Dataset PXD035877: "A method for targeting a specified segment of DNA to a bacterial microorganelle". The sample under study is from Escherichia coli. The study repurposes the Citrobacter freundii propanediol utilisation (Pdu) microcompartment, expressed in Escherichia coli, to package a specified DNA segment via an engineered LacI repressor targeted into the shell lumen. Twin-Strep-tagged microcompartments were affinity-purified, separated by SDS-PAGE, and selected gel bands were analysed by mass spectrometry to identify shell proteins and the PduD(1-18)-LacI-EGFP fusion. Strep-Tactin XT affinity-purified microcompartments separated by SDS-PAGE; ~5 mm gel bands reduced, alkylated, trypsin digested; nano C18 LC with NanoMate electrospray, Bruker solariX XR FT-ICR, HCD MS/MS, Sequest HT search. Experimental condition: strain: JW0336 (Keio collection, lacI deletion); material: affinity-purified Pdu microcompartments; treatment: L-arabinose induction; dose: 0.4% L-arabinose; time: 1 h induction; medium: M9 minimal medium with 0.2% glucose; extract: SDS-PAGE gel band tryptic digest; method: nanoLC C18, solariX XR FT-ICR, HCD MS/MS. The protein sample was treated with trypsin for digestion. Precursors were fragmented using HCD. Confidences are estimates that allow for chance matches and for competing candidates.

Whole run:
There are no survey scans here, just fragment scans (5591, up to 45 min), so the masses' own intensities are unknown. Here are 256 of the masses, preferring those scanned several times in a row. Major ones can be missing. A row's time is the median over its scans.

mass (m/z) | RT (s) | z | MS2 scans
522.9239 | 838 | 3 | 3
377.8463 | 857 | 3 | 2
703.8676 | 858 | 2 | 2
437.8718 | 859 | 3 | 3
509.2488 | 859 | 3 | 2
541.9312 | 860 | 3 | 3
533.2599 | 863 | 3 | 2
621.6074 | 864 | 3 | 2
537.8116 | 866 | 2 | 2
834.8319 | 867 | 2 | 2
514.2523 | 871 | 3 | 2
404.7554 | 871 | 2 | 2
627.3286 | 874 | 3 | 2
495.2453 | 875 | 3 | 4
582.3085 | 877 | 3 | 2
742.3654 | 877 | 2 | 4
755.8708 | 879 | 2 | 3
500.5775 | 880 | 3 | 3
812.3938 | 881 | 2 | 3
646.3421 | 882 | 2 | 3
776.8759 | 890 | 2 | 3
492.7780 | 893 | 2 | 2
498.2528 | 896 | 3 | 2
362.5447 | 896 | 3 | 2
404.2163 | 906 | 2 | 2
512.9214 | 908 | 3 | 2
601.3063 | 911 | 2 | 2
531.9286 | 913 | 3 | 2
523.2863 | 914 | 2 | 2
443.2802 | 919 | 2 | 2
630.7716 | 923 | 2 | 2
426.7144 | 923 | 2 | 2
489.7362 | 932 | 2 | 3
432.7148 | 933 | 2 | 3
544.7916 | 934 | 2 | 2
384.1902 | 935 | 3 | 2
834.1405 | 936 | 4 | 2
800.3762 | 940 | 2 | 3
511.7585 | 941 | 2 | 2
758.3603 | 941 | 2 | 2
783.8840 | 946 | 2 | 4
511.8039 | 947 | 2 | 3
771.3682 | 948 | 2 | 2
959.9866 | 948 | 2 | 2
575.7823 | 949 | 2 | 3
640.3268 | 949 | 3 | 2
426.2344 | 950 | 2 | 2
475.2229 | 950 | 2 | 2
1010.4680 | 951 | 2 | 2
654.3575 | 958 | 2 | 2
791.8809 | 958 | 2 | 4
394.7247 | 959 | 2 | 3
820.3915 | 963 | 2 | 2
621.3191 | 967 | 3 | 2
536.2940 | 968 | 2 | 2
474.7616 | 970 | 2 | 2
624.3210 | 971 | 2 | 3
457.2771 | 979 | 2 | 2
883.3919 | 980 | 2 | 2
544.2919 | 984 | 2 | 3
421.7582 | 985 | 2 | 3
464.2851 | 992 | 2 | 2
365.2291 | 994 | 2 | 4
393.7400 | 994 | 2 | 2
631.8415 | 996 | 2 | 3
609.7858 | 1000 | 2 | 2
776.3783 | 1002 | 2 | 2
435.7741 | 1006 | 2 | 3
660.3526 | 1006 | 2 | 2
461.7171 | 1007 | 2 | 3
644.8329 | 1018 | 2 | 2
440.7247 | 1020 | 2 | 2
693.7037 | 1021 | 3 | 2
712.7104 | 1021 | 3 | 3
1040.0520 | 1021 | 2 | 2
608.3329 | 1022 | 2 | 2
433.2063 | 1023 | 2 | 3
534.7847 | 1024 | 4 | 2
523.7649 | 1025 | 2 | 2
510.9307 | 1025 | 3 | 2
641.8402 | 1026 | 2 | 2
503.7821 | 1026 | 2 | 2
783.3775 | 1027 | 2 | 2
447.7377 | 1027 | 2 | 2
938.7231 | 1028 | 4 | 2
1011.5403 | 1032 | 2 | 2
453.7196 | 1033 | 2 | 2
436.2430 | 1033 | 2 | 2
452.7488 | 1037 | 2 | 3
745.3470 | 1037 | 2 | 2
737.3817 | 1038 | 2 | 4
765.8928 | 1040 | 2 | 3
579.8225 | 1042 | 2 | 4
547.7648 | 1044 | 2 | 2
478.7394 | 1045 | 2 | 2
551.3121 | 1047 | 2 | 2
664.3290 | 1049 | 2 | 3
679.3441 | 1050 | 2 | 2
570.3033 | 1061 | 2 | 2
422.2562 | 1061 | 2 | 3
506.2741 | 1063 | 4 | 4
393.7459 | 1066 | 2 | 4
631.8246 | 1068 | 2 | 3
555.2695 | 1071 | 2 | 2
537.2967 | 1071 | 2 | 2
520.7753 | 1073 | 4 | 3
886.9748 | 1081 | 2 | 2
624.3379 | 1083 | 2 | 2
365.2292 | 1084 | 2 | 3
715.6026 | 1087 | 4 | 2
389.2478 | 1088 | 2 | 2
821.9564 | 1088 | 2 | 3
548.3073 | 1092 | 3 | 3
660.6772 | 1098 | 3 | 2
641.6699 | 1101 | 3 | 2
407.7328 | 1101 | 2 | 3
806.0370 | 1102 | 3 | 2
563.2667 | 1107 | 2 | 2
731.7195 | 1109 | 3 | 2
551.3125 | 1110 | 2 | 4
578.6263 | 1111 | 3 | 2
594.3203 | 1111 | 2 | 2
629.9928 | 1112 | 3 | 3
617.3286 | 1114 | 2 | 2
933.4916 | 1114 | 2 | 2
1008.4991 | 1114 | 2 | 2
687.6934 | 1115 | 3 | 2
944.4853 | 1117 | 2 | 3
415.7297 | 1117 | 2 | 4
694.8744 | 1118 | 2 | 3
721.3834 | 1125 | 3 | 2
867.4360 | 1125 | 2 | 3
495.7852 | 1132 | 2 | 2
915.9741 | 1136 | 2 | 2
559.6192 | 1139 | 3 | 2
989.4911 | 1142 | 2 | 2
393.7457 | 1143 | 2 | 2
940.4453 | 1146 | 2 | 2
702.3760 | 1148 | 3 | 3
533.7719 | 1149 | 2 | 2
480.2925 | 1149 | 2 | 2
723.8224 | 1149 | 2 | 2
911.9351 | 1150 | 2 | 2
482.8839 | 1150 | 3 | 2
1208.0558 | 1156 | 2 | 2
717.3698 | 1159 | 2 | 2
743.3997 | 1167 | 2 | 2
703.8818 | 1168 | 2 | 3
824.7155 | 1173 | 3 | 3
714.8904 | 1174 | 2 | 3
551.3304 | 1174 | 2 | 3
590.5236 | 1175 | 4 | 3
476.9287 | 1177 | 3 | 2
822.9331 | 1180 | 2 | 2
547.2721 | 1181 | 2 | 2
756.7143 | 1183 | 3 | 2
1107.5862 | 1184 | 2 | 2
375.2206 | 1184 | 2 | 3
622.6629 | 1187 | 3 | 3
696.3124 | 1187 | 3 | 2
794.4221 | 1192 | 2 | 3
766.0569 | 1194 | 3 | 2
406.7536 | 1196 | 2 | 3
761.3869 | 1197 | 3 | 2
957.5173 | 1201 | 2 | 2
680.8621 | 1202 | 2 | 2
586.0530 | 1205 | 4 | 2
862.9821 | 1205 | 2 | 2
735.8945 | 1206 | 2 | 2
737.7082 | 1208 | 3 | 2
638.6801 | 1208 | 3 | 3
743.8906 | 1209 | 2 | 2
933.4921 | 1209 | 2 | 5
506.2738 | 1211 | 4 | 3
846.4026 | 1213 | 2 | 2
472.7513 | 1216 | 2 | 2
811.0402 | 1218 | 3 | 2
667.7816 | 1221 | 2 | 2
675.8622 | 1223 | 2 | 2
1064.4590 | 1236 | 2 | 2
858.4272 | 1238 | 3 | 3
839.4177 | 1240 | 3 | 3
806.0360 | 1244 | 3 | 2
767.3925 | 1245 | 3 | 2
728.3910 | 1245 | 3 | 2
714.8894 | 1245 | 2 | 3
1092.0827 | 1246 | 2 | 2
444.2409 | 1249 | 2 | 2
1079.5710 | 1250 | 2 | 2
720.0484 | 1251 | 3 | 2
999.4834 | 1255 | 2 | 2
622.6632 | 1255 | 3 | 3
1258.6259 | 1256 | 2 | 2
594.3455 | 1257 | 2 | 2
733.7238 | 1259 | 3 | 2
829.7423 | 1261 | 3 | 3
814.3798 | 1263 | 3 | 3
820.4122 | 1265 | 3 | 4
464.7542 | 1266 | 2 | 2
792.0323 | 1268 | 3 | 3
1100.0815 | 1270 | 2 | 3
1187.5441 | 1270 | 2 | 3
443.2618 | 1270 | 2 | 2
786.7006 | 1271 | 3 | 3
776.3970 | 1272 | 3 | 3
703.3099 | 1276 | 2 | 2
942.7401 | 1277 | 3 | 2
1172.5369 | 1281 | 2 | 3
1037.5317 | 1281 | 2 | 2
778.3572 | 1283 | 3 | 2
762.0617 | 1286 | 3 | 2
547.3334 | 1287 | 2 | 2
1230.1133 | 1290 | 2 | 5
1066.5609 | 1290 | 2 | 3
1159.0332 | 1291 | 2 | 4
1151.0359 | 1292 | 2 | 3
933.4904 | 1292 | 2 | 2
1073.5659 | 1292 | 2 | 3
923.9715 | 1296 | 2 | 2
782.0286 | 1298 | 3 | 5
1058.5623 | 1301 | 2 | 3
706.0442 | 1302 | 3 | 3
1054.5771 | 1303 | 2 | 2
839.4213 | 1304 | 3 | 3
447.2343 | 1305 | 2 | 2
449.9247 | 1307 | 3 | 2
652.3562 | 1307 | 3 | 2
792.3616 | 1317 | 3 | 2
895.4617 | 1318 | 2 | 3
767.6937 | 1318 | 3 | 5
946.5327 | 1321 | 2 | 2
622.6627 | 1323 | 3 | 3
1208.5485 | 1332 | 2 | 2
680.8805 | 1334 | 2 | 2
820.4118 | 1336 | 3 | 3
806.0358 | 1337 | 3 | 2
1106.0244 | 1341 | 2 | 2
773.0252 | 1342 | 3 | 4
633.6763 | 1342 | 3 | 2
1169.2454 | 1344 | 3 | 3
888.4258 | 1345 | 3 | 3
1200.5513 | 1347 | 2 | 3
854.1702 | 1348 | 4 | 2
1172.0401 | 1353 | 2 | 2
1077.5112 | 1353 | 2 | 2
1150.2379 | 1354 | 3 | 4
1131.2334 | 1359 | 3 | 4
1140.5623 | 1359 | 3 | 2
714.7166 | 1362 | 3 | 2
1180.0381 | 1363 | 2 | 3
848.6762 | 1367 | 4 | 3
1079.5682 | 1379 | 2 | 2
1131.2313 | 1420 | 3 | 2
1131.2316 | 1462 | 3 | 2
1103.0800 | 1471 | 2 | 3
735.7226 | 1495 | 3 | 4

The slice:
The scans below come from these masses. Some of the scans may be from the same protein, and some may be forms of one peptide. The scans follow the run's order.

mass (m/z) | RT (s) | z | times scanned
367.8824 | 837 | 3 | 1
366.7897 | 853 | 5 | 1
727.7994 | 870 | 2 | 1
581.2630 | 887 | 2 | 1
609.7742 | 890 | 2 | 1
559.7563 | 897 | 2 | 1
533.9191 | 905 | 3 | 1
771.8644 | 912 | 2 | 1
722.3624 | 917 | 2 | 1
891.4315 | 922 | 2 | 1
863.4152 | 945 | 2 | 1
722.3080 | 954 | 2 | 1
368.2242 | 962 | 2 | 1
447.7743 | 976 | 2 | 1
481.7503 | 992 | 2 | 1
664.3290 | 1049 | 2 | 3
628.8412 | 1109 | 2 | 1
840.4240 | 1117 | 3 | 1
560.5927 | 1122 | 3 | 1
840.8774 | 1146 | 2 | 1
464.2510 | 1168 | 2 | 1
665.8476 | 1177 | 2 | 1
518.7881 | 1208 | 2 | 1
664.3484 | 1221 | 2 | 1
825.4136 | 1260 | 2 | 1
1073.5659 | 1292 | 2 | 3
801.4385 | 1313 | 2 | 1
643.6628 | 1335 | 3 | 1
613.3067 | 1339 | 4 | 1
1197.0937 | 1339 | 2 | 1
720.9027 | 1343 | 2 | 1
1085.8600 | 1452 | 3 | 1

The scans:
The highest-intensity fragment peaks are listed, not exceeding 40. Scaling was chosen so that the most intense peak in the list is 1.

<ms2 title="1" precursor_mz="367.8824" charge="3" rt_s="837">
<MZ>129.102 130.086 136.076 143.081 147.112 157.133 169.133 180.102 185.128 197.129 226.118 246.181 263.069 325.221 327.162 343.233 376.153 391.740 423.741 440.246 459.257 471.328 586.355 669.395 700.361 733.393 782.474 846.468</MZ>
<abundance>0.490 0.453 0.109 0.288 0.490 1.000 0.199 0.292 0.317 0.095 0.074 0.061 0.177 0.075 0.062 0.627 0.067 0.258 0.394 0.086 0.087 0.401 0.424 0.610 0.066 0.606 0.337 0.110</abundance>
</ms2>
Sequence: IAALM[Oxidation]DKPVK - 0.99
Peak annotations: y1 = 147.112, y2 = 246.181, y3 = 343.233, y4 = 471.328, y5 = 586.355, y6 = 733.393, y7 = 846.468, y7++ = 423.741, y8++ = 459.257, b2 = 185.128, y1-H2O = 129.102, y1-NH3 = 130.086, y3-H2O = 325.221, y6-CH4SO = 669.395, y7-CH4SO = 782.474, y7-CH4SO++ = 391.740, a2 = 157.133, int(AA) = 143.081, int(PV-CO) = 169.133, int(PV) = 197.129, int(M[Oxidation]D) = 263.069, int(LM[Oxidation]D) = 376.153

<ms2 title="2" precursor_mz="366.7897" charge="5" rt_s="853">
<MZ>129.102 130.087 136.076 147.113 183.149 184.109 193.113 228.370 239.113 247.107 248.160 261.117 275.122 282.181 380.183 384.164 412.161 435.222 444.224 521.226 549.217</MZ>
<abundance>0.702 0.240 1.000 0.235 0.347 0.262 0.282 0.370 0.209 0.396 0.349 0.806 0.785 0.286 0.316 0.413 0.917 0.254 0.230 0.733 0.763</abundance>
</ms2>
Sequence: [Gln->pyro-Glu]-QYHHPLAIHLDHHTK - 0.99
Peak annotations: y1 = 147.113, y2 = 248.160, y3++ = 193.113, y7++ = 444.224, b3 = 412.161, b4 = 549.217, b6++ = 380.183, y1-H2O = 129.102, y1-NH3 = 130.087, y3-H2O++ = 184.109, y7-H2O++ = 435.222, a2 = 247.107, a3 = 384.164, a4 = 521.226, int(HT) = 239.113, int(HH) = 275.122, int(PLA) = 282.181, immonium Y = 136.076

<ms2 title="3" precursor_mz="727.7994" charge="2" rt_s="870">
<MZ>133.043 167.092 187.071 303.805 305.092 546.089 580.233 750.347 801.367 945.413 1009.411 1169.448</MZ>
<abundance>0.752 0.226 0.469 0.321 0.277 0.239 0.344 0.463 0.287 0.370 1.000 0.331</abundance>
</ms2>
Sequence: EGVC[Carbamidomethyl]GSDGLNM[Oxidation]N[Deamidated]GK - 0.65; EGVC[Carbamidomethyl]GSDGLN[Deamidated]M[Oxidation]NGK - 0.25
Peak annotations under the best match: y5 = 580.233, y7 = 750.347, y10 = 1009.411, y11 = 1169.448, b2 = 187.071, y8-CH4SO = 801.367, int(C[Carbamidomethyl]GS) = 305.092, immonium C(cam) = 133.043

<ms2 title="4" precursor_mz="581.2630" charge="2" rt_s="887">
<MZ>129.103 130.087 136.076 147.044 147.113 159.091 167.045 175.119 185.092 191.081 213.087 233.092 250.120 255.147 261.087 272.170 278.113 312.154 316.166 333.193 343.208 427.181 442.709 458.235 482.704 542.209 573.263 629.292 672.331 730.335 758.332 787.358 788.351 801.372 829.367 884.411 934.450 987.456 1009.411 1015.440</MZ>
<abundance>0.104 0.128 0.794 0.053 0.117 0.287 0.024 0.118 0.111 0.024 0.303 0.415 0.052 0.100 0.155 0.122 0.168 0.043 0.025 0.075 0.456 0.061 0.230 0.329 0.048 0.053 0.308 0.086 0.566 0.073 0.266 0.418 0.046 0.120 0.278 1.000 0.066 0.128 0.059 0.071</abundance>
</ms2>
Sequence: YNPDVDDAPR - 0.99
Peak annotations: y1 = 175.119, y2 = 272.170, y3 = 343.208, y4 = 458.235, y5 = 573.263, y6 = 672.331, y7 = 787.358, y8 = 884.411, y8++ = 442.709, b2 = 278.113, y2-NH3 = 255.147, b2-NH3 = 261.087, a2 = 250.120, int(PD-CO) = 185.092, int(PD) = 213.087, int(PDV) = 312.154, int(PDVD) = 427.181, int(PDVDD) = 542.209, immonium Y = 136.076

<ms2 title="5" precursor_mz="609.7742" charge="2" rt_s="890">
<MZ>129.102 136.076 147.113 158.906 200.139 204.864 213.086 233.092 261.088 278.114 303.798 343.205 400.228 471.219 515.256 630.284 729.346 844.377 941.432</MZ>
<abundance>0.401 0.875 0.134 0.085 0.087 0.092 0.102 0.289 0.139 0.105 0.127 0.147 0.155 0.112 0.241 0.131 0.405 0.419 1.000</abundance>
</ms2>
Relative to scan 4, this peptide measures about 57.02 Da heavier. Recurring here: scan 4's b2 and y3. Moved by the same mass: scan 4's y4 to 515.256, y5 to 630.284, y6 to 729.346, y7 to 844.377, y8 to 941.432.
Sequence: YNPDVDD[Carbamidomethyl]APR - 0.65; another sequence or form - 0.35
Peak annotations: y3 = 343.205, y4 = 515.256, y5 = 630.284, y6 = 729.346, y7 = 844.377, y8 = 941.432, y8++ = 471.219, b2 = 278.114, b2-NH3 = 261.088, int(PD) = 213.086, immonium Y = 136.076

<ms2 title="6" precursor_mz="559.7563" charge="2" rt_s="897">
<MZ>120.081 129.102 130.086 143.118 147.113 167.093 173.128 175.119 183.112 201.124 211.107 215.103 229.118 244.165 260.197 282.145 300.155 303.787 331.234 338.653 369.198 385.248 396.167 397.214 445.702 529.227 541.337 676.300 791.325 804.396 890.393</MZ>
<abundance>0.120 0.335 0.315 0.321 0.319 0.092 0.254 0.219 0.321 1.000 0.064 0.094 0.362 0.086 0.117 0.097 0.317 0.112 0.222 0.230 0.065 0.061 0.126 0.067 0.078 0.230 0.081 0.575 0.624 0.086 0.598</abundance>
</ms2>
Sequence: EVVDFC[Carbamidomethyl]H[Carbamidomethyl]R - 0.90
Peak annotations: y1 = 175.119, y2 = 369.198, y3 = 529.227, y4 = 676.300, y4++ = 338.653, y5 = 791.325, y5++ = 396.167, y6 = 890.393, y6++ = 445.702, b2 = 229.118, b2-H2O = 211.107, a2 = 201.124, int(VD) = 215.103, immonium F = 120.081

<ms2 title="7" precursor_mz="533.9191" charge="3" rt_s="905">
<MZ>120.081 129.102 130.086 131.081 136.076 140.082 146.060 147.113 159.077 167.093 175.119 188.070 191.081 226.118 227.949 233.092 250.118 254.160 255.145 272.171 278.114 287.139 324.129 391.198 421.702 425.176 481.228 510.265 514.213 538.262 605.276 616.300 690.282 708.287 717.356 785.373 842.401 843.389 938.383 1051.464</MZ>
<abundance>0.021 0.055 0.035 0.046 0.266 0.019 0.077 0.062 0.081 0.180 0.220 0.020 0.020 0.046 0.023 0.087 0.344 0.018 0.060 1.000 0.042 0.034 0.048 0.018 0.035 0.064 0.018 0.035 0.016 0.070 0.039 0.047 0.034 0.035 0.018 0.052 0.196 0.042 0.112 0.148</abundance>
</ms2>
Sequence: NYLTEHPEATD[Carbamidomethyl]PR - 0.70; another sequence or form - 0.30
Peak annotations: y1 = 175.119, y2 = 272.171, y5 = 616.300, y7 = 842.401, y7++ = 421.702, y10++ = 605.276, b2 = 278.114, b3 = 391.198, y2-H2O = 254.160, y2-NH3 = 255.145, y8-H2O++ = 481.228, a2 = 250.118, immonium Y = 136.076

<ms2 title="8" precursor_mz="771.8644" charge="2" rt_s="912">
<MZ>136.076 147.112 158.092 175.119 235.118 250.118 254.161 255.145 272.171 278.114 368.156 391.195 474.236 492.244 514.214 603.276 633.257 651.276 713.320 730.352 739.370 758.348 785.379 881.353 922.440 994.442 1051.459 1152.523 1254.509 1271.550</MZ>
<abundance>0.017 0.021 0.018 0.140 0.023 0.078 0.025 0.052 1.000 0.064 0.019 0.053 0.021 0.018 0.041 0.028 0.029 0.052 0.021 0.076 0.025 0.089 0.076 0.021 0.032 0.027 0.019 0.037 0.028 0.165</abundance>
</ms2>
Sequence: NYLTEHPEATDPR - 0.99
Peak annotations: y1 = 175.119, y2 = 272.171, y7 = 785.379, y8 = 922.440, y10 = 1152.523, b2 = 278.114, b3 = 391.195, b4 = 492.244, b6 = 758.348, b11 = 1271.550, y1-NH3 = 158.092, y2-H2O = 254.161, y2-NH3 = 255.145, b4-H2O = 474.236, b5-H2O = 603.276, a2 = 250.118, a6 = 730.352, int(HP) = 235.118, int(TEH) = 368.156, int(PEATD) = 514.214, immonium Y = 136.076

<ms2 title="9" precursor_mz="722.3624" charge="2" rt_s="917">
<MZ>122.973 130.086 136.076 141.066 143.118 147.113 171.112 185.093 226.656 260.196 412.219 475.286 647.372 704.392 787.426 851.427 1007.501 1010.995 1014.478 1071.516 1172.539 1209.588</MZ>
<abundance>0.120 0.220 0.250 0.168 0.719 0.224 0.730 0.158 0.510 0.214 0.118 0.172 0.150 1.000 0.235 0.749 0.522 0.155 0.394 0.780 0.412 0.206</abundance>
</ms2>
Sequence: AVTTGYM[Oxidation]GTASQIK - 0.99
Peak annotations: y1 = 147.113, y2 = 260.196, y4 = 475.286, y6 = 647.372, y7 = 704.392, y8 = 851.427, y9 = 1014.478, y10 = 1071.516, b2 = 171.112, y1-NH3 = 130.086, y8-CH4SO = 787.426, b5-H2O = 412.219, a2 = 143.118, immonium Y = 136.076

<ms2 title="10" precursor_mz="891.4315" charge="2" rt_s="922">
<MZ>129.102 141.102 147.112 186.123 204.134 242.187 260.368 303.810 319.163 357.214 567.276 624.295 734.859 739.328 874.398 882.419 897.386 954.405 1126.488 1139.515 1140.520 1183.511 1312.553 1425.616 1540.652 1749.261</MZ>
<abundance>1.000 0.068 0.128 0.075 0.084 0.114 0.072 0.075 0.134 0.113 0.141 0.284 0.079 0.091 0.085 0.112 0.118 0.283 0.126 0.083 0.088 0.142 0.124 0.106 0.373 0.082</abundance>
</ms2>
Sequence: LKDLETQSQDGTFD[Carbamidomethyl]K - 0.70; another sequence or form - 0.30
Peak annotations: y1 = 147.112, y2 = 319.163, y4 = 567.276, y5 = 624.295, y6 = 739.328, y8 = 954.405, y10 = 1183.511, y11 = 1312.553, y13 = 1540.652, b2 = 242.187, b3 = 357.214, y1-H2O = 129.102, parent-H2O++ = 882.419

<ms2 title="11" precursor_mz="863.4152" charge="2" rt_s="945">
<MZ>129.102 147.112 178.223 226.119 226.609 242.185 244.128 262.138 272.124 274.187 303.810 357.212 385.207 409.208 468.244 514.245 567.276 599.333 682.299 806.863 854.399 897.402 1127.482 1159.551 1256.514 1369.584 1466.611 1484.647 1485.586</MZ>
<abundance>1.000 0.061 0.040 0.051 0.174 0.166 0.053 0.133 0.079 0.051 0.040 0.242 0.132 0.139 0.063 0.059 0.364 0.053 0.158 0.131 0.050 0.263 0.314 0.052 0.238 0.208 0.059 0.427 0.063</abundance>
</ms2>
Sequence: LKDLETQ[Deamidated]SQDGTFDK - 0.90; LKDLETQSQ[Deamidated]DGTFDK - 0.10
Peak annotations under the best match: y1 = 147.112, y2 = 262.138, y3 = 409.208, y5 = 567.276, y6 = 682.299, y8 = 897.402, y10 = 1127.482, y11 = 1256.514, y13 = 1484.647, y14++ = 806.863, b2 = 242.185, b3 = 357.212, b5 = 599.333, b10 = 1159.551, y1-H2O = 129.102, y2-H2O = 244.128, y13-H2O = 1466.611, b9-NH3++ = 514.245, parent-H2O++ = 854.399

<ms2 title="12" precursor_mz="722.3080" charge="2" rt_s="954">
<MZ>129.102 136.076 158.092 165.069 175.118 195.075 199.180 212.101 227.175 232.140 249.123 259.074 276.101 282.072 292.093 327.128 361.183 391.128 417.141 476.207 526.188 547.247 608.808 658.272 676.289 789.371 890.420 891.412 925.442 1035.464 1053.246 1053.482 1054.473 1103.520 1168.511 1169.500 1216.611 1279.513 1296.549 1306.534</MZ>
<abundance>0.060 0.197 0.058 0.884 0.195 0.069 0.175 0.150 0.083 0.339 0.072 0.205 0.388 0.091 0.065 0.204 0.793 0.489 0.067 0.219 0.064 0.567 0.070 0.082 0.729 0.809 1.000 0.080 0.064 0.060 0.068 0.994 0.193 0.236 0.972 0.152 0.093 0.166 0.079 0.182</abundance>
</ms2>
Sequence: M[Oxidation]QDYTLEADEGR - 0.99
Peak annotations: y1 = 175.118, y2 = 232.140, y3 = 361.183, y4 = 476.207, y5 = 547.247, y6 = 676.289, y7 = 789.371, y8 = 890.420, y9 = 1053.482, y10 = 1168.511, b2 = 276.101, b3 = 391.128, y1-NH3 = 158.092, y6-H2O = 658.272, y9-H2O = 1035.464, b2-CH4SO = 212.101, b2-NH3 = 259.074, b3-CH4SO = 327.128, immonium Y = 136.076

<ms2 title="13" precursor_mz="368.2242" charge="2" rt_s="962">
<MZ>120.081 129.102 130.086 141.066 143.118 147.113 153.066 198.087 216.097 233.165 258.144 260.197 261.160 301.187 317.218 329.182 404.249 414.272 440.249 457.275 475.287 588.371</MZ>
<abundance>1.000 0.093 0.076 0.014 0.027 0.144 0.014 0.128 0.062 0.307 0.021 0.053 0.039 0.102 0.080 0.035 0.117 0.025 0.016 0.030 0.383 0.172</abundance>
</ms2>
Sequence: FLASGLK - 0.99
Peak annotations: y1 = 147.113, y2 = 260.197, y3 = 317.218, y4 = 404.249, y5 = 475.287, y6 = 588.371, b2 = 261.160, y1-H2O = 129.102, y1-NH3 = 130.086, y5-H2O = 457.275, a2 = 233.165, int(ASG-H2O) = 198.087, int(ASG) = 216.097, int(SGL) = 258.144, int(LASG) = 329.182, immonium F = 120.081

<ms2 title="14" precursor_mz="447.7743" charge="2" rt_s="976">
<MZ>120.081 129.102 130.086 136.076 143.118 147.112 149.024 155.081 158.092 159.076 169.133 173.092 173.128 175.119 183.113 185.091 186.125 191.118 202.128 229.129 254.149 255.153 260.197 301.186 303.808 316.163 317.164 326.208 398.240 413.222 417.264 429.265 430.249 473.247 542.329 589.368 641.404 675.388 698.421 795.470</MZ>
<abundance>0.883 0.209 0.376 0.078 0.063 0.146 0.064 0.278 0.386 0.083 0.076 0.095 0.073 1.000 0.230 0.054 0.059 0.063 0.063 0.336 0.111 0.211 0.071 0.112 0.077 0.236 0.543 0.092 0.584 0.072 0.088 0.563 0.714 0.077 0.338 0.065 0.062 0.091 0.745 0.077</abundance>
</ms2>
Sequence: VPGVAGIGPK - 0.99
Peak annotations: y1 = 147.112, y3 = 301.186, y6 = 542.329, y7 = 641.404, y8 = 698.421, y9 = 795.470, y9++ = 398.240, b3 = 254.149, y1-H2O = 129.102, y1-NH3 = 130.086, a2 = 169.133

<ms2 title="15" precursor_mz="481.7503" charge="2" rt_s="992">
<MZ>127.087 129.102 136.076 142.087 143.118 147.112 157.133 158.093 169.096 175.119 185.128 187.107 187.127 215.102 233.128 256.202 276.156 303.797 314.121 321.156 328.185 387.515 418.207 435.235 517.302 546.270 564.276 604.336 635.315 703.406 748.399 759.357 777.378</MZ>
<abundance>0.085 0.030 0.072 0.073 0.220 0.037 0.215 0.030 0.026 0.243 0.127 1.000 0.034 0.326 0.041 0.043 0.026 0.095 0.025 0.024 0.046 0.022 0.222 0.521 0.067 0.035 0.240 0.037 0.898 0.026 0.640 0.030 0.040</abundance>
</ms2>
Sequence: DVIAEPYR - 0.99
Peak annotations: y1 = 175.119, y3 = 435.235, y4 = 564.276, y5 = 635.315, y6 = 748.399, b2 = 215.102, b3 = 328.185, y1-NH3 = 158.093, y2-NH3 = 321.156, y3-NH3 = 418.207, y4-H2O = 546.270, a2 = 187.107, int(IA-CO) = 157.133, int(IA) = 185.128, immonium Y = 136.076

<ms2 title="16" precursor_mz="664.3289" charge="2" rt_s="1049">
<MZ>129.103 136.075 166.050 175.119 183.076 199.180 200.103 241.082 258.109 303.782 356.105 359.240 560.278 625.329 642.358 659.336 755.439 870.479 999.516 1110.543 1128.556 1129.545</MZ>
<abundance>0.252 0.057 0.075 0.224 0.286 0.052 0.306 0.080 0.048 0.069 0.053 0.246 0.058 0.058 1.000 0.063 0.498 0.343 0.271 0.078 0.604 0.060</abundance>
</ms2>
Sequence: AQEEDLPADALR - 0.99
Peak annotations: y1 = 175.119, y3 = 359.240, y6 = 642.358, y7 = 755.439, y8 = 870.479, y9 = 999.516, y10 = 1128.556, b2 = 200.103, y6-NH3 = 625.329, y10-H2O = 1110.543, b2-NH3 = 183.076, int(QE) = 258.109

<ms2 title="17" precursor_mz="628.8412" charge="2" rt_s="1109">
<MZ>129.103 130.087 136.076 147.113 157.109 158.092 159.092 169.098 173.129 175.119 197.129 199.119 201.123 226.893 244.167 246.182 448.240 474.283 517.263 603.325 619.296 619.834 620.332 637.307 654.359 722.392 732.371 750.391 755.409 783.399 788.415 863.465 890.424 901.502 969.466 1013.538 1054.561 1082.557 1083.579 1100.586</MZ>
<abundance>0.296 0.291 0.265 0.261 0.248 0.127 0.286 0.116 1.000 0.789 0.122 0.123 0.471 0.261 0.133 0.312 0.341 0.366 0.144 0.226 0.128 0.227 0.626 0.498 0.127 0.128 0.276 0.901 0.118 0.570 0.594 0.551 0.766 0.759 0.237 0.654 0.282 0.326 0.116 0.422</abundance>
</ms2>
Sequence: RSPAIEEWLR - 0.99
Peak annotations: y1 = 175.119, y3 = 474.283, y4 = 603.325, y5 = 732.371, y8 = 1013.538, y9 = 1100.586, b6 = 654.359, b7 = 783.399, b8 = 969.466, b9 = 1082.557, y1-H2O = 157.109, y1-NH3 = 158.092, a7 = 755.409, parent-H2O++ = 619.834, parent-NH3++ = 620.332, immonium W = 159.092

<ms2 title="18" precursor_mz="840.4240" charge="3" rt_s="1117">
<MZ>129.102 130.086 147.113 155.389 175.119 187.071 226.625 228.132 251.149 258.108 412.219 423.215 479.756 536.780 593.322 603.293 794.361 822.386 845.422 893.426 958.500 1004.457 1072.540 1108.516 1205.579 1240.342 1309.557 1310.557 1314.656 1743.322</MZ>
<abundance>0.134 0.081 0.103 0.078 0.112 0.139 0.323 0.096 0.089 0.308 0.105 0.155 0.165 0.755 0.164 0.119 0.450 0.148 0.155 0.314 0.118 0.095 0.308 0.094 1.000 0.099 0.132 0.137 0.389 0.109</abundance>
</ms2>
Sequence: LHGAHTVELNLEPSQVGNEFAEK - 0.90
Peak annotations: y1 = 147.113, y7 = 794.361, y8 = 893.426, y10 = 1108.516, y11 = 1205.579, y11++ = 603.293, b2 = 251.149, b8 = 845.422, b8++ = 423.215, b9 = 958.500, b9++ = 479.756, b10 = 1072.540, b10++ = 536.780, b11++ = 593.322, b12 = 1314.656, y1-H2O = 129.102, y1-NH3 = 130.086, y9-NH3 = 1004.457, int(LN) = 228.132, int(PSQV) = 412.219

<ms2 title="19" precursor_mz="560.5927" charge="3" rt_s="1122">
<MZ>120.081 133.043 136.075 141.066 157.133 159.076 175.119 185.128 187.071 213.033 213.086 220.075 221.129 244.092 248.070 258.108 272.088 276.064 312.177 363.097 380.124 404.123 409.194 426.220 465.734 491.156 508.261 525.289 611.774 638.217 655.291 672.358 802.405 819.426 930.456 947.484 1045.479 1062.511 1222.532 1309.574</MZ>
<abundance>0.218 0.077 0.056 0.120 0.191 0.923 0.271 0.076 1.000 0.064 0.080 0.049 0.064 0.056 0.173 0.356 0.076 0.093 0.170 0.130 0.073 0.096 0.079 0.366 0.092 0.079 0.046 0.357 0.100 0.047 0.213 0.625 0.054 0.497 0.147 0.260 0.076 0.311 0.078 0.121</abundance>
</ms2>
Sequence: DAALSC[Carbamidomethyl]DQFFVNHR - 0.99
Peak annotations: y1 = 175.119, y2 = 312.177, y3 = 426.220, y4 = 525.289, y5 = 672.358, y6 = 819.426, y7 = 947.484, y8 = 1062.511, y9 = 1222.532, y9++ = 611.774, y10 = 1309.574, y10++ = 655.291, b2 = 187.071, b3 = 258.108, y3-NH3 = 409.194, y4-NH3 = 508.261, y6-NH3 = 802.405, y7-NH3 = 930.456, y7-NH3++ = 465.734, y8-NH3 = 1045.479, a2 = 159.076, int(AL-CO) = 157.133, int(AL) = 185.128, int(SC[Carbamidomethyl]-CO) = 220.075, int(DQ) = 244.092, int(SC[Carbamidomethyl]) = 248.070, int(C[Carbamidomethyl]D) = 276.064, int(SC[Carbamidomethyl]D) = 363.097, int(C[Carbamidomethyl]DQ) = 404.123, int(SC[Carbamidomethyl]DQ) = 491.156, immonium F = 120.081, immonium C(cam) = 133.043

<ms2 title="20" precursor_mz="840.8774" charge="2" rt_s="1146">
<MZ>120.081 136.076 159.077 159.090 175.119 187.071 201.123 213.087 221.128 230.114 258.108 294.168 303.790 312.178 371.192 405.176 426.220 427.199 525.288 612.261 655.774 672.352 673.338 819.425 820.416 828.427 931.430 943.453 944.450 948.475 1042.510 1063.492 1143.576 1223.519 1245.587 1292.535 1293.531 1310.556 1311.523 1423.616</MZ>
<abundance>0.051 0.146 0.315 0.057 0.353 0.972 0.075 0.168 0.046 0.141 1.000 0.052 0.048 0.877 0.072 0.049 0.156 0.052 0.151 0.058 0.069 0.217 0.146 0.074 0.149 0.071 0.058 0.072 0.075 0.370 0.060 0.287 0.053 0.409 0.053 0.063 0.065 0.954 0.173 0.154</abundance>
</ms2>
Against scan 19, this peptide measures about 0.98 Da heavier. Shared peaks include that scan's b2, b3, y1, y2, y3, y4, y5 and y6. Moved by the same mass, divided by the ion's charge: that scan's y7 to 948.475, y8 to 1063.492, y9 to 1223.519, y9++ to 612.261, y10 to 1310.556.
Sequence: DAALSC[Carbamidomethyl]DQ[Deamidated]FFVNHR - 0.70; DAALSC[Carbamidomethyl]DQFFVN[Deamidated]HR - 0.15
Peak annotations under the best match: y1 = 175.119, y2 = 312.178, y3 = 426.220, y4 = 525.288, y5 = 672.352, y6 = 819.425, y7 = 948.475, y8 = 1063.492, y9 = 1223.519, y9++ = 612.261, y10 = 1310.556, y10++ = 655.774, b2 = 187.071, b3 = 258.108, b4 = 371.192, y2-H2O = 294.168, y7-NH3 = 931.430, y10-H2O = 1292.535, y10-NH3 = 1293.531, a2 = 159.077, a3 = 230.114, int(LS) = 201.123, immonium F = 120.081

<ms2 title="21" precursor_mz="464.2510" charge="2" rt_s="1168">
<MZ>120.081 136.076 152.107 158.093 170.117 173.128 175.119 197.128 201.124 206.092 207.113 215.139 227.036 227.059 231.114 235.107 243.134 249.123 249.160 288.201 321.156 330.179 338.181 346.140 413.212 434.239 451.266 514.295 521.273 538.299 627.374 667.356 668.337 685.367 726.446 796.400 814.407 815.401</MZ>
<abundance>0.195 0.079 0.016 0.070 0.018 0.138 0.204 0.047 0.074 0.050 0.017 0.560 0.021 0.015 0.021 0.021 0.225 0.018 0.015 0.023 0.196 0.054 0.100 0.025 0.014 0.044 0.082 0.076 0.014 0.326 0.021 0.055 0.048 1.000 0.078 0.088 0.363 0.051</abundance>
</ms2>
Sequence: LEFSIYR - 0.99
Peak annotations: y1 = 175.119, y2 = 338.181, y3 = 451.266, y4 = 538.299, y5 = 685.367, y6 = 814.407, b2 = 243.134, y1-NH3 = 158.093, y2-NH3 = 321.156, y3-NH3 = 434.239, y4-NH3 = 521.273, y5-H2O = 667.356, y5-NH3 = 668.337, y6-H2O = 796.400, a2 = 215.139, int(SI-CO) = 173.128, int(SI) = 201.124, int(FS-CO) = 207.113, int(FS) = 235.107, immonium F = 120.081, immonium Y = 136.076

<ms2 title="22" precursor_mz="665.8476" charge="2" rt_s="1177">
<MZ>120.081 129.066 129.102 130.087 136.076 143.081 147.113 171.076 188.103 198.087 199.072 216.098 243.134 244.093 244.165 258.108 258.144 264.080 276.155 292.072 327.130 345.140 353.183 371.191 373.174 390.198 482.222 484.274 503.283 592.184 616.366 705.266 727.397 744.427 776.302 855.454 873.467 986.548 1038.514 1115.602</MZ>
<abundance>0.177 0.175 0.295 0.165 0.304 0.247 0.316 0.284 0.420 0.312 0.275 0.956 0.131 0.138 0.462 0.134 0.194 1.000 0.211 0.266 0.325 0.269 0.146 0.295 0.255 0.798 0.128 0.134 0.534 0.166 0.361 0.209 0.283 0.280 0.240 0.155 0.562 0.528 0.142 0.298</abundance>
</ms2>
Sequence: NTELEQLINEK - 0.99
Peak annotations: y1 = 147.113, y2 = 276.155, y3 = 390.198, y4 = 503.283, y5 = 616.366, y6 = 744.427, y7 = 873.467, y8 = 986.548, y9 = 1115.602, b2 = 216.098, b3 = 345.140, y1-H2O = 129.102, y1-NH3 = 130.087, y2-H2O = 258.144, y3-NH3 = 373.174, y6-NH3 = 727.397, y7-H2O = 855.454, b2-H2O = 198.087, b2-NH3 = 199.072, b3-H2O = 327.130, b9-NH3 = 1038.514, a2 = 188.103, int(EL) = 243.134, int(NE) = 244.093, int(EQ) = 258.108, int(LEQ-H2O) = 353.183, int(LEQ) = 371.191, int(LEQL) = 484.274

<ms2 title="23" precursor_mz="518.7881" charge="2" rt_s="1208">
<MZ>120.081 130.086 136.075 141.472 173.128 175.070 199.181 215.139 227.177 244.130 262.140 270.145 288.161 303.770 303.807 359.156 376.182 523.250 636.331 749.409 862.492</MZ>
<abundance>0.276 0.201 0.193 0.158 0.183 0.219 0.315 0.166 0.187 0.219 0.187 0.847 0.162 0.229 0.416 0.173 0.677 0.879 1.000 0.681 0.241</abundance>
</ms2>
Sequence: SSLLLFNDK - 0.99
Peak annotations: y2 = 262.140, y3 = 376.182, y4 = 523.250, y5 = 636.331, y6 = 749.409, y7 = 862.492, b2 = 175.070, b3 = 288.161, y1-NH3 = 130.086, y2-H2O = 244.130, y3-NH3 = 359.156, b3-H2O = 270.145, int(LL-CO) = 199.181, int(LL) = 227.177, immonium F = 120.081

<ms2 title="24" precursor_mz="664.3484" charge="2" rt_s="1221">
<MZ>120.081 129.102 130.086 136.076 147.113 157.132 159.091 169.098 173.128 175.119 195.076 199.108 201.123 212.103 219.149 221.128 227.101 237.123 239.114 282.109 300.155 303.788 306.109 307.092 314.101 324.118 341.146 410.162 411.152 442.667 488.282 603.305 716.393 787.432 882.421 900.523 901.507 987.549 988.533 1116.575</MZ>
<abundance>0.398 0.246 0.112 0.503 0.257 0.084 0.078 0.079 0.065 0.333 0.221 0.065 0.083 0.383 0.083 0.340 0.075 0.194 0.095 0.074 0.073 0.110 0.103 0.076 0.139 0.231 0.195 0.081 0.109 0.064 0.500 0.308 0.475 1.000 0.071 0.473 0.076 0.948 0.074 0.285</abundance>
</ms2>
Sequence: NPESLALDAIER - 0.99
Peak annotations: y1 = 175.119, y4 = 488.282, y5 = 603.305, y6 = 716.393, y7 = 787.432, y8 = 900.523, y9 = 987.549, b2 = 212.103, b3 = 341.146, b2-NH3 = 195.076, b3-NH3 = 324.118, b4-H2O = 410.162, b4-NH3 = 411.152, int(SL-CO) = 173.128, int(PE-CO) = 199.108, int(SL) = 201.123, int(PE) = 227.101, int(ALD) = 300.155

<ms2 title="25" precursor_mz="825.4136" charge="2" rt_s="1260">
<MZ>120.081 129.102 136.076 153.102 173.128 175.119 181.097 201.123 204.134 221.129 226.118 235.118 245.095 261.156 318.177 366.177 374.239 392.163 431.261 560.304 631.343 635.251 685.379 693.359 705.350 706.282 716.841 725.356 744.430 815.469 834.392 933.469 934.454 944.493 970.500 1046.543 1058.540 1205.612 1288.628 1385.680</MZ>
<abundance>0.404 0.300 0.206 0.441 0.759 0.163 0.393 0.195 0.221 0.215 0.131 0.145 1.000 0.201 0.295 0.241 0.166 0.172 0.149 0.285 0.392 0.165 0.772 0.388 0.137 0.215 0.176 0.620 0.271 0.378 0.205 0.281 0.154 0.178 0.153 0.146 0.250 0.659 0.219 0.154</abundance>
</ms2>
Sequence: TVPM[Oxidation]FNEALAE[Carbamidomethyl]LNK - 0.65; another sequence or form - 0.35
Peak annotations: y2 = 261.156, y3 = 374.239, y4 = 560.304, y5 = 631.343, y6 = 744.430, y7 = 815.469, y8 = 944.493, y9 = 1058.540, y10 = 1205.612, y12++ = 725.356, b2 = 201.123, y1-H2O = 129.102, y12-CH4SO++ = 693.359, y12-NH3++ = 716.841, a2 = 173.128, int(PM[Oxidation]) = 245.095, int(PM[Oxidation]F) = 392.163, int(PM[Oxidation]FNE) = 635.251, int(PM[Oxidation]FNEA) = 706.282, immonium F = 120.081

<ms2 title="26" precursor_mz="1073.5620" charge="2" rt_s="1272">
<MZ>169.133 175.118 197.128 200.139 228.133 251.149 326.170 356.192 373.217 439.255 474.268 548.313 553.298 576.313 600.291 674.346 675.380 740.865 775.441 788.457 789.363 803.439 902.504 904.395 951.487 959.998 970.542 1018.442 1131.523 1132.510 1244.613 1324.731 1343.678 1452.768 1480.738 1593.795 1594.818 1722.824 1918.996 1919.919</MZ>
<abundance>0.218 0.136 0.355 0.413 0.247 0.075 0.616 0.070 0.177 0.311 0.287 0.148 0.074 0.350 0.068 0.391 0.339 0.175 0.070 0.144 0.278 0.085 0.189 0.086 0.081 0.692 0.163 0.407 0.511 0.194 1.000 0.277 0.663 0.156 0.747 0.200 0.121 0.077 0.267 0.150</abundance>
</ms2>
Sequence: NIPVELHVLLNDDAETPTR - 0.99
Peak annotations: y1 = 175.118, y3 = 373.217, y4 = 474.268, y6 = 674.346, y7 = 789.363, y8 = 904.395, y9 = 1018.442, y10 = 1131.523, y11 = 1244.613, y12 = 1343.678, y13 = 1480.738, y13++ = 740.865, y14 = 1593.795, y17 = 1918.996, y17++ = 959.998, b2 = 228.133, b5 = 553.298, b7 = 803.439, b8 = 902.504, y3-NH3 = 356.192, y17-NH3++ = 951.487, a2 = 200.139, a7 = 775.441, int(PV-CO) = 169.133, int(PV) = 197.128, int(LH) = 251.149, int(PVE) = 326.170, int(IPVE) = 439.255, int(PVELH) = 576.313, int(PVELHV) = 675.380

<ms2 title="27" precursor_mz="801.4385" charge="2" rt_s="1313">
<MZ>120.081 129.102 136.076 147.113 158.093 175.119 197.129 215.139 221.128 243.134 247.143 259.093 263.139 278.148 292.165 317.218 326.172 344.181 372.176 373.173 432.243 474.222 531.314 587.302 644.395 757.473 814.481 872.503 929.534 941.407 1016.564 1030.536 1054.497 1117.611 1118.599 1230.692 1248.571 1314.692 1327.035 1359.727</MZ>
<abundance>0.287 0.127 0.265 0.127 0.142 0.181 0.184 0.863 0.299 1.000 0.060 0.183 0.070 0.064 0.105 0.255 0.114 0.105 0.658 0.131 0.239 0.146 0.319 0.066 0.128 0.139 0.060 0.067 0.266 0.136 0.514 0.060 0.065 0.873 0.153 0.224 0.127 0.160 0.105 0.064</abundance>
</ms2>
Sequence: LEEITSGDLIVDGLK - 0.99
Peak annotations: y1 = 147.113, y3 = 317.218, y4 = 432.243, y5 = 531.314, y6 = 644.395, y7 = 757.473, y8 = 872.503, y9 = 929.534, y10 = 1016.564, y11 = 1117.611, y12 = 1230.692, y13 = 1359.727, b2 = 243.134, b3 = 372.176, y1-H2O = 129.102, a2 = 215.139, a3 = 344.181, int(EE) = 259.093, int(SGDL) = 373.173

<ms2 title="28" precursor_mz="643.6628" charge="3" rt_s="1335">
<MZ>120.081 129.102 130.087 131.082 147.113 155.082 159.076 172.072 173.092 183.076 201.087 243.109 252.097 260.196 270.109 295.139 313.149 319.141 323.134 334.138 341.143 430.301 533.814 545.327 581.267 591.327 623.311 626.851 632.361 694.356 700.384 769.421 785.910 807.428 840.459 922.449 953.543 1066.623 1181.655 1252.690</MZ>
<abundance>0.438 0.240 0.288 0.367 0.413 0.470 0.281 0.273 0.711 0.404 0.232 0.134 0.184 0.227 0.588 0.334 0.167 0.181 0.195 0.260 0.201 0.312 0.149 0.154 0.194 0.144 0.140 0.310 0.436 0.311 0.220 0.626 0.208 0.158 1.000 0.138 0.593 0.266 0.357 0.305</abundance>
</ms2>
Sequence: EASAGNFADLLAHSDGLIK - 0.99
Peak annotations: y1 = 147.113, y2 = 260.196, y4 = 430.301, y5 = 545.327, y6 = 632.361, y7 = 769.421, y8 = 840.459, y9 = 953.543, y10 = 1066.623, y10++ = 533.814, y11 = 1181.655, y11++ = 591.327, y12 = 1252.690, y12++ = 626.851, y13++ = 700.384, y15++ = 785.910, b2 = 201.087, y1-H2O = 129.102, y1-NH3 = 130.087, b2-H2O = 183.076, b3-H2O = 270.109, b4-H2O = 341.143, a2 = 173.092, int(AS-CO) = 131.082, int(AS) = 159.076, int(GN) = 172.072, int(AGN) = 243.109, int(GNF) = 319.141, int(FAD) = 334.138, immonium F = 120.081

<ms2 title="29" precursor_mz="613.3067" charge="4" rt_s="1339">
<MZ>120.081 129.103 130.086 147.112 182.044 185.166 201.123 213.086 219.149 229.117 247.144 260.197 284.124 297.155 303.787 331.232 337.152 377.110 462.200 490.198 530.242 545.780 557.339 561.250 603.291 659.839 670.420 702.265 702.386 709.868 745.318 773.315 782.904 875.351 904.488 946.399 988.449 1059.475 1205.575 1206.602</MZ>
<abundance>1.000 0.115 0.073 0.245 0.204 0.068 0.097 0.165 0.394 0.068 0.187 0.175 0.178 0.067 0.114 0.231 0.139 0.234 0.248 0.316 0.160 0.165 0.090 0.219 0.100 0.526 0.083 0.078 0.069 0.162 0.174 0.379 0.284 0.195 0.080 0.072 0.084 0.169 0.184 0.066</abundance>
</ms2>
Sequence: DM[Oxidation]GGLPDALFVIDADHEH[Carbamidomethyl]IAIK - 0.30; DM[Oxidation]GGLPDALFVIDADH[Carbamidomethyl]EHIAIK - 0.30; DM[Oxidation]GGLPDALFVIDADHE[Carbamidomethyl]HIAIK - 0.15; another sequence or form - 0.25
Peak annotations under the best match: y1 = 147.112, y2 = 260.197, y3 = 331.232, y7 = 904.488, y9++ = 545.780, y10 = 1205.575, y10++ = 603.291, y11++ = 659.839, y13++ = 782.904, b4 = 377.110, b5 = 490.198, b7 = 702.265, b8 = 773.315, y1-NH3 = 130.086, a5 = 462.200, a8 = 745.318, int(ID-CO) = 201.123, int(PD) = 213.086, int(FV-CO) = 219.149, int(ID) = 229.117, int(FV) = 247.144, int(PDA) = 284.124, immonium F = 120.081

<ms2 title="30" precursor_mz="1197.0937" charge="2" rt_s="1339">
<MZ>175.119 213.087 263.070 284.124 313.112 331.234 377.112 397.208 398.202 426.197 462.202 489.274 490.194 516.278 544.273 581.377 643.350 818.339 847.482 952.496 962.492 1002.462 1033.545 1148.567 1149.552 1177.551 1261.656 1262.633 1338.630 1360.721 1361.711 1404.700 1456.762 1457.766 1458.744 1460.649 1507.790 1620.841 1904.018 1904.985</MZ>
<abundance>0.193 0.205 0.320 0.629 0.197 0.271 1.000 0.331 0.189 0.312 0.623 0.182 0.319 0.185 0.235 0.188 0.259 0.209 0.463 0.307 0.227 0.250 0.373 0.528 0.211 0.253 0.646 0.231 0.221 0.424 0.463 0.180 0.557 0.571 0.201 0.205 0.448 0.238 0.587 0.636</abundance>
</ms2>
Sequence: DM[Oxidation]GGLPDALFVIDADHEHIAIK - 0.99
Peak annotations: y3 = 331.234, y5 = 581.377, y7 = 847.482, y8 = 962.492, y9 = 1033.545, y10 = 1148.567, y11 = 1261.656, y12 = 1360.721, y13 = 1507.790, y17 = 1904.018, y17++ = 952.496, b2 = 263.070, b4 = 377.112, b5 = 490.194, b4-CH4SO = 313.112, b5-CH4SO = 426.197, a5 = 462.202, int(PD) = 213.087, int(PDA) = 284.124, int(LPDA) = 397.208, int(PDALF) = 544.273

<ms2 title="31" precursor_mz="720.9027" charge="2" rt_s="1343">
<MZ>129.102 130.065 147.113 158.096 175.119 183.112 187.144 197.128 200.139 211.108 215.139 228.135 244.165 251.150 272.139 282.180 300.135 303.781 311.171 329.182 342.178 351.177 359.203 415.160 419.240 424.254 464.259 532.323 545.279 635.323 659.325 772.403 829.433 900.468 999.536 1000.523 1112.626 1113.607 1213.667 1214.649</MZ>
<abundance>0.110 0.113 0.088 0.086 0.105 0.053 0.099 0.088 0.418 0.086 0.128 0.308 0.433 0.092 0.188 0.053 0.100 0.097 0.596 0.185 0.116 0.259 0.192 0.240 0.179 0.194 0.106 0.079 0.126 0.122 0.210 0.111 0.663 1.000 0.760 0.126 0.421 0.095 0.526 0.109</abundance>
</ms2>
Sequence: NLTLVAGINWPSR - 0.99
Peak annotations: y1 = 175.119, y3 = 359.203, y4 = 545.279, y5 = 659.325, y6 = 772.403, y7 = 829.433, y8 = 900.468, y9 = 999.536, y10 = 1112.626, y11 = 1213.667, b2 = 228.135, b3 = 329.182, y3-NH3 = 342.178, b2-NH3 = 211.108, b3-H2O = 311.171, b4-H2O = 424.254, a2 = 200.139, int(LT-CO) = 187.144, int(LT-H2O) = 197.128, int(LT) = 215.139

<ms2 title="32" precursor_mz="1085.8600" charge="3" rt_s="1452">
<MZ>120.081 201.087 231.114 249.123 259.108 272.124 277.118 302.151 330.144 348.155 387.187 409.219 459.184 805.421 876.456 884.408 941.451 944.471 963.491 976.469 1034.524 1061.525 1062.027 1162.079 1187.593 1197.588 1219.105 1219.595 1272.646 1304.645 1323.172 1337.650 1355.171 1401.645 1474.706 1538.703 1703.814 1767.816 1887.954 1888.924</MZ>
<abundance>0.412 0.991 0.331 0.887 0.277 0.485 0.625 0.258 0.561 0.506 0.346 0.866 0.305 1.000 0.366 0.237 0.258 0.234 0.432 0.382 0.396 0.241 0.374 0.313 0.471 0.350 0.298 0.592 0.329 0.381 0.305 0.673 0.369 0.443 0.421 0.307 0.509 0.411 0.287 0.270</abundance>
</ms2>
Sequence: EFAEATGIDSLAVAIGTAHGM[Oxidation]YASAPALDFSR - 0.90
Peak annotations: y3 = 409.219, y7 = 805.421, y8 = 876.456, y9 = 963.491, y10 = 1034.524, y11 = 1197.588, y13 = 1401.645, y14 = 1538.703, y17 = 1767.816, y17++ = 884.408, y19++ = 976.469, y21++ = 1061.525, b2 = 277.118, b3 = 348.155, b13 = 1304.645, y13-CH4SO = 1337.650, y14-CH4SO = 1474.706, y17-CH4SO = 1703.814, y19-CH4SO++ = 944.471, b2-H2O = 259.108, b3-H2O = 330.144, b4-H2O = 459.184, a2 = 249.123, int(AE) = 201.087, int(AEA) = 272.124, int(TGID) = 387.187, immonium F = 120.081, y21++ M+1 = 1062.027

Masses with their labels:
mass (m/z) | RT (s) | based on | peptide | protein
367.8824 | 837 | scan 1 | IAALM[Oxidation]DKPVK | udp
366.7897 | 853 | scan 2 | [Gln->pyro-Glu]-QYHHPLAIHLDHHTK | gatY
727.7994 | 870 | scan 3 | EGVC[Carbamidomethyl]GSDGLNM[Oxidation]N[Deamidated]GK (site uncertain) | sdhB
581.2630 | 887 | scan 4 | YNPDVDDAPR | sdhB
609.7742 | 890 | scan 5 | YNPDVDD[Carbamidomethyl]APR (uncertain) | sdhB, if the peptide is right
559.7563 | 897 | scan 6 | EVVDFC[Carbamidomethyl]H[Carbamidomethyl]R | gatY
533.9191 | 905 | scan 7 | NYLTEHPEATD[Carbamidomethyl]PR (uncertain) | gatY, if the peptide is right
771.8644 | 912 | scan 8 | NYLTEHPEATDPR | gatY
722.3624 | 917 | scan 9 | AVTTGYM[Oxidation]GTASQIK | pdxK
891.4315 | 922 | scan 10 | LKDLETQSQDGTFD[Carbamidomethyl]K (uncertain) | rpsB, if the peptide is right
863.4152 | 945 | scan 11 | LKDLETQ[Deamidated]SQDGTFDK (site uncertain) | rpsB
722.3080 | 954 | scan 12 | M[Oxidation]QDYTLEADEGR | sdhB
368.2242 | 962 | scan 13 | FLASGLK | speE
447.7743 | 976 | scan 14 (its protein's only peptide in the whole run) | VPGVAGIGPK | xni (rests on one peptide)
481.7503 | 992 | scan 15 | DVIAEPYR | thrB
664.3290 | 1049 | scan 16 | AQEEDLPADALR | rsmI
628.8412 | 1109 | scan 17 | RSPAIEEWLR | grxB
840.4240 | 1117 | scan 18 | LHGAHTVELNLEPSQVGNEFAEK | cobB
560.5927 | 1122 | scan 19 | DAALSC[Carbamidomethyl]DQFFVNHR | rpsB
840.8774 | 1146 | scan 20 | DAALSC[Carbamidomethyl]DQ[Deamidated]FFVNHR (site uncertain) | rpsB
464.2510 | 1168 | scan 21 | LEFSIYR | sdhB
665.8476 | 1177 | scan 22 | NTELEQLINEK | ybgI
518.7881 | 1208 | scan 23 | SSLLLFNDK | pdxK
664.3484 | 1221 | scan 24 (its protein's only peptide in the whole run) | NPESLALDAIER | pxpB (rests on one peptide)
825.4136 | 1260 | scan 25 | TVPM[Oxidation]FNEALAE[Carbamidomethyl]LNK (uncertain) | rpsB, if the peptide is right
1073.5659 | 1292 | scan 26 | NIPVELHVLLNDDAETPTR | grxB
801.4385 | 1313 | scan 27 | LEEITSGDLIVDGLK | glnQ
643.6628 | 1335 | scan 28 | EASAGNFADLLAHSDGLIK | grxB
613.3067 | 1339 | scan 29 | DM[Oxidation]GGLPDALFVIDADHEH[Carbamidomethyl]IAIK (only a guess) | rpsB, if the peptide is right
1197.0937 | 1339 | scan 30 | DM[Oxidation]GGLPDALFVIDADHEHIAIK | rpsB
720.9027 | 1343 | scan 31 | NLTLVAGINWPSR | grxB
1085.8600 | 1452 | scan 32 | EFAEATGIDSLAVAIGTAHGM[Oxidation]YASAPALDFSR | gatY

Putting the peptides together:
- Scans 2, 6, 8 and 32: 4 peptides of D-tagatose-1,6-bisphosphate aldolase subunit GatY (gatY, P0C8J6). These scans cover residues 72-86, 119-126, 162-193 and 245-257 of its 284 residues. Scan 7 may belong here too.
- Scans 3, 4, 12 and 21: 4 peptides of Succinate dehydrogenase iron-sulfur subunit (sdhB, P07014). These scans cover residues 3-31 and 57-70 of its 238 residues. Scan 5 may belong here too.
- Scans 9 and 23: 2 peptides of Pyridoxine/pyridoxal/pyridoxamine kinase (pdxK, Q8XBL0). These scans cover residues 2-10 and 91-104 of its 283 residues.
- Scans 11, 19, 20 and 30: 3 peptides of Small ribosomal subunit protein uS2 (rpsB, P0A7V2). These scans cover residues 82-95, 114-128 and 153-174 of its 241 residues. Scans 10, 25 and 29 may belong here too.
- Scans 17, 26, 28 and 31: 4 peptides of Glutaredoxin 2 (grxB, P0AC61). These scans cover residues 23-41, 82-91, 127-145 and 181-193 of its 215 residues.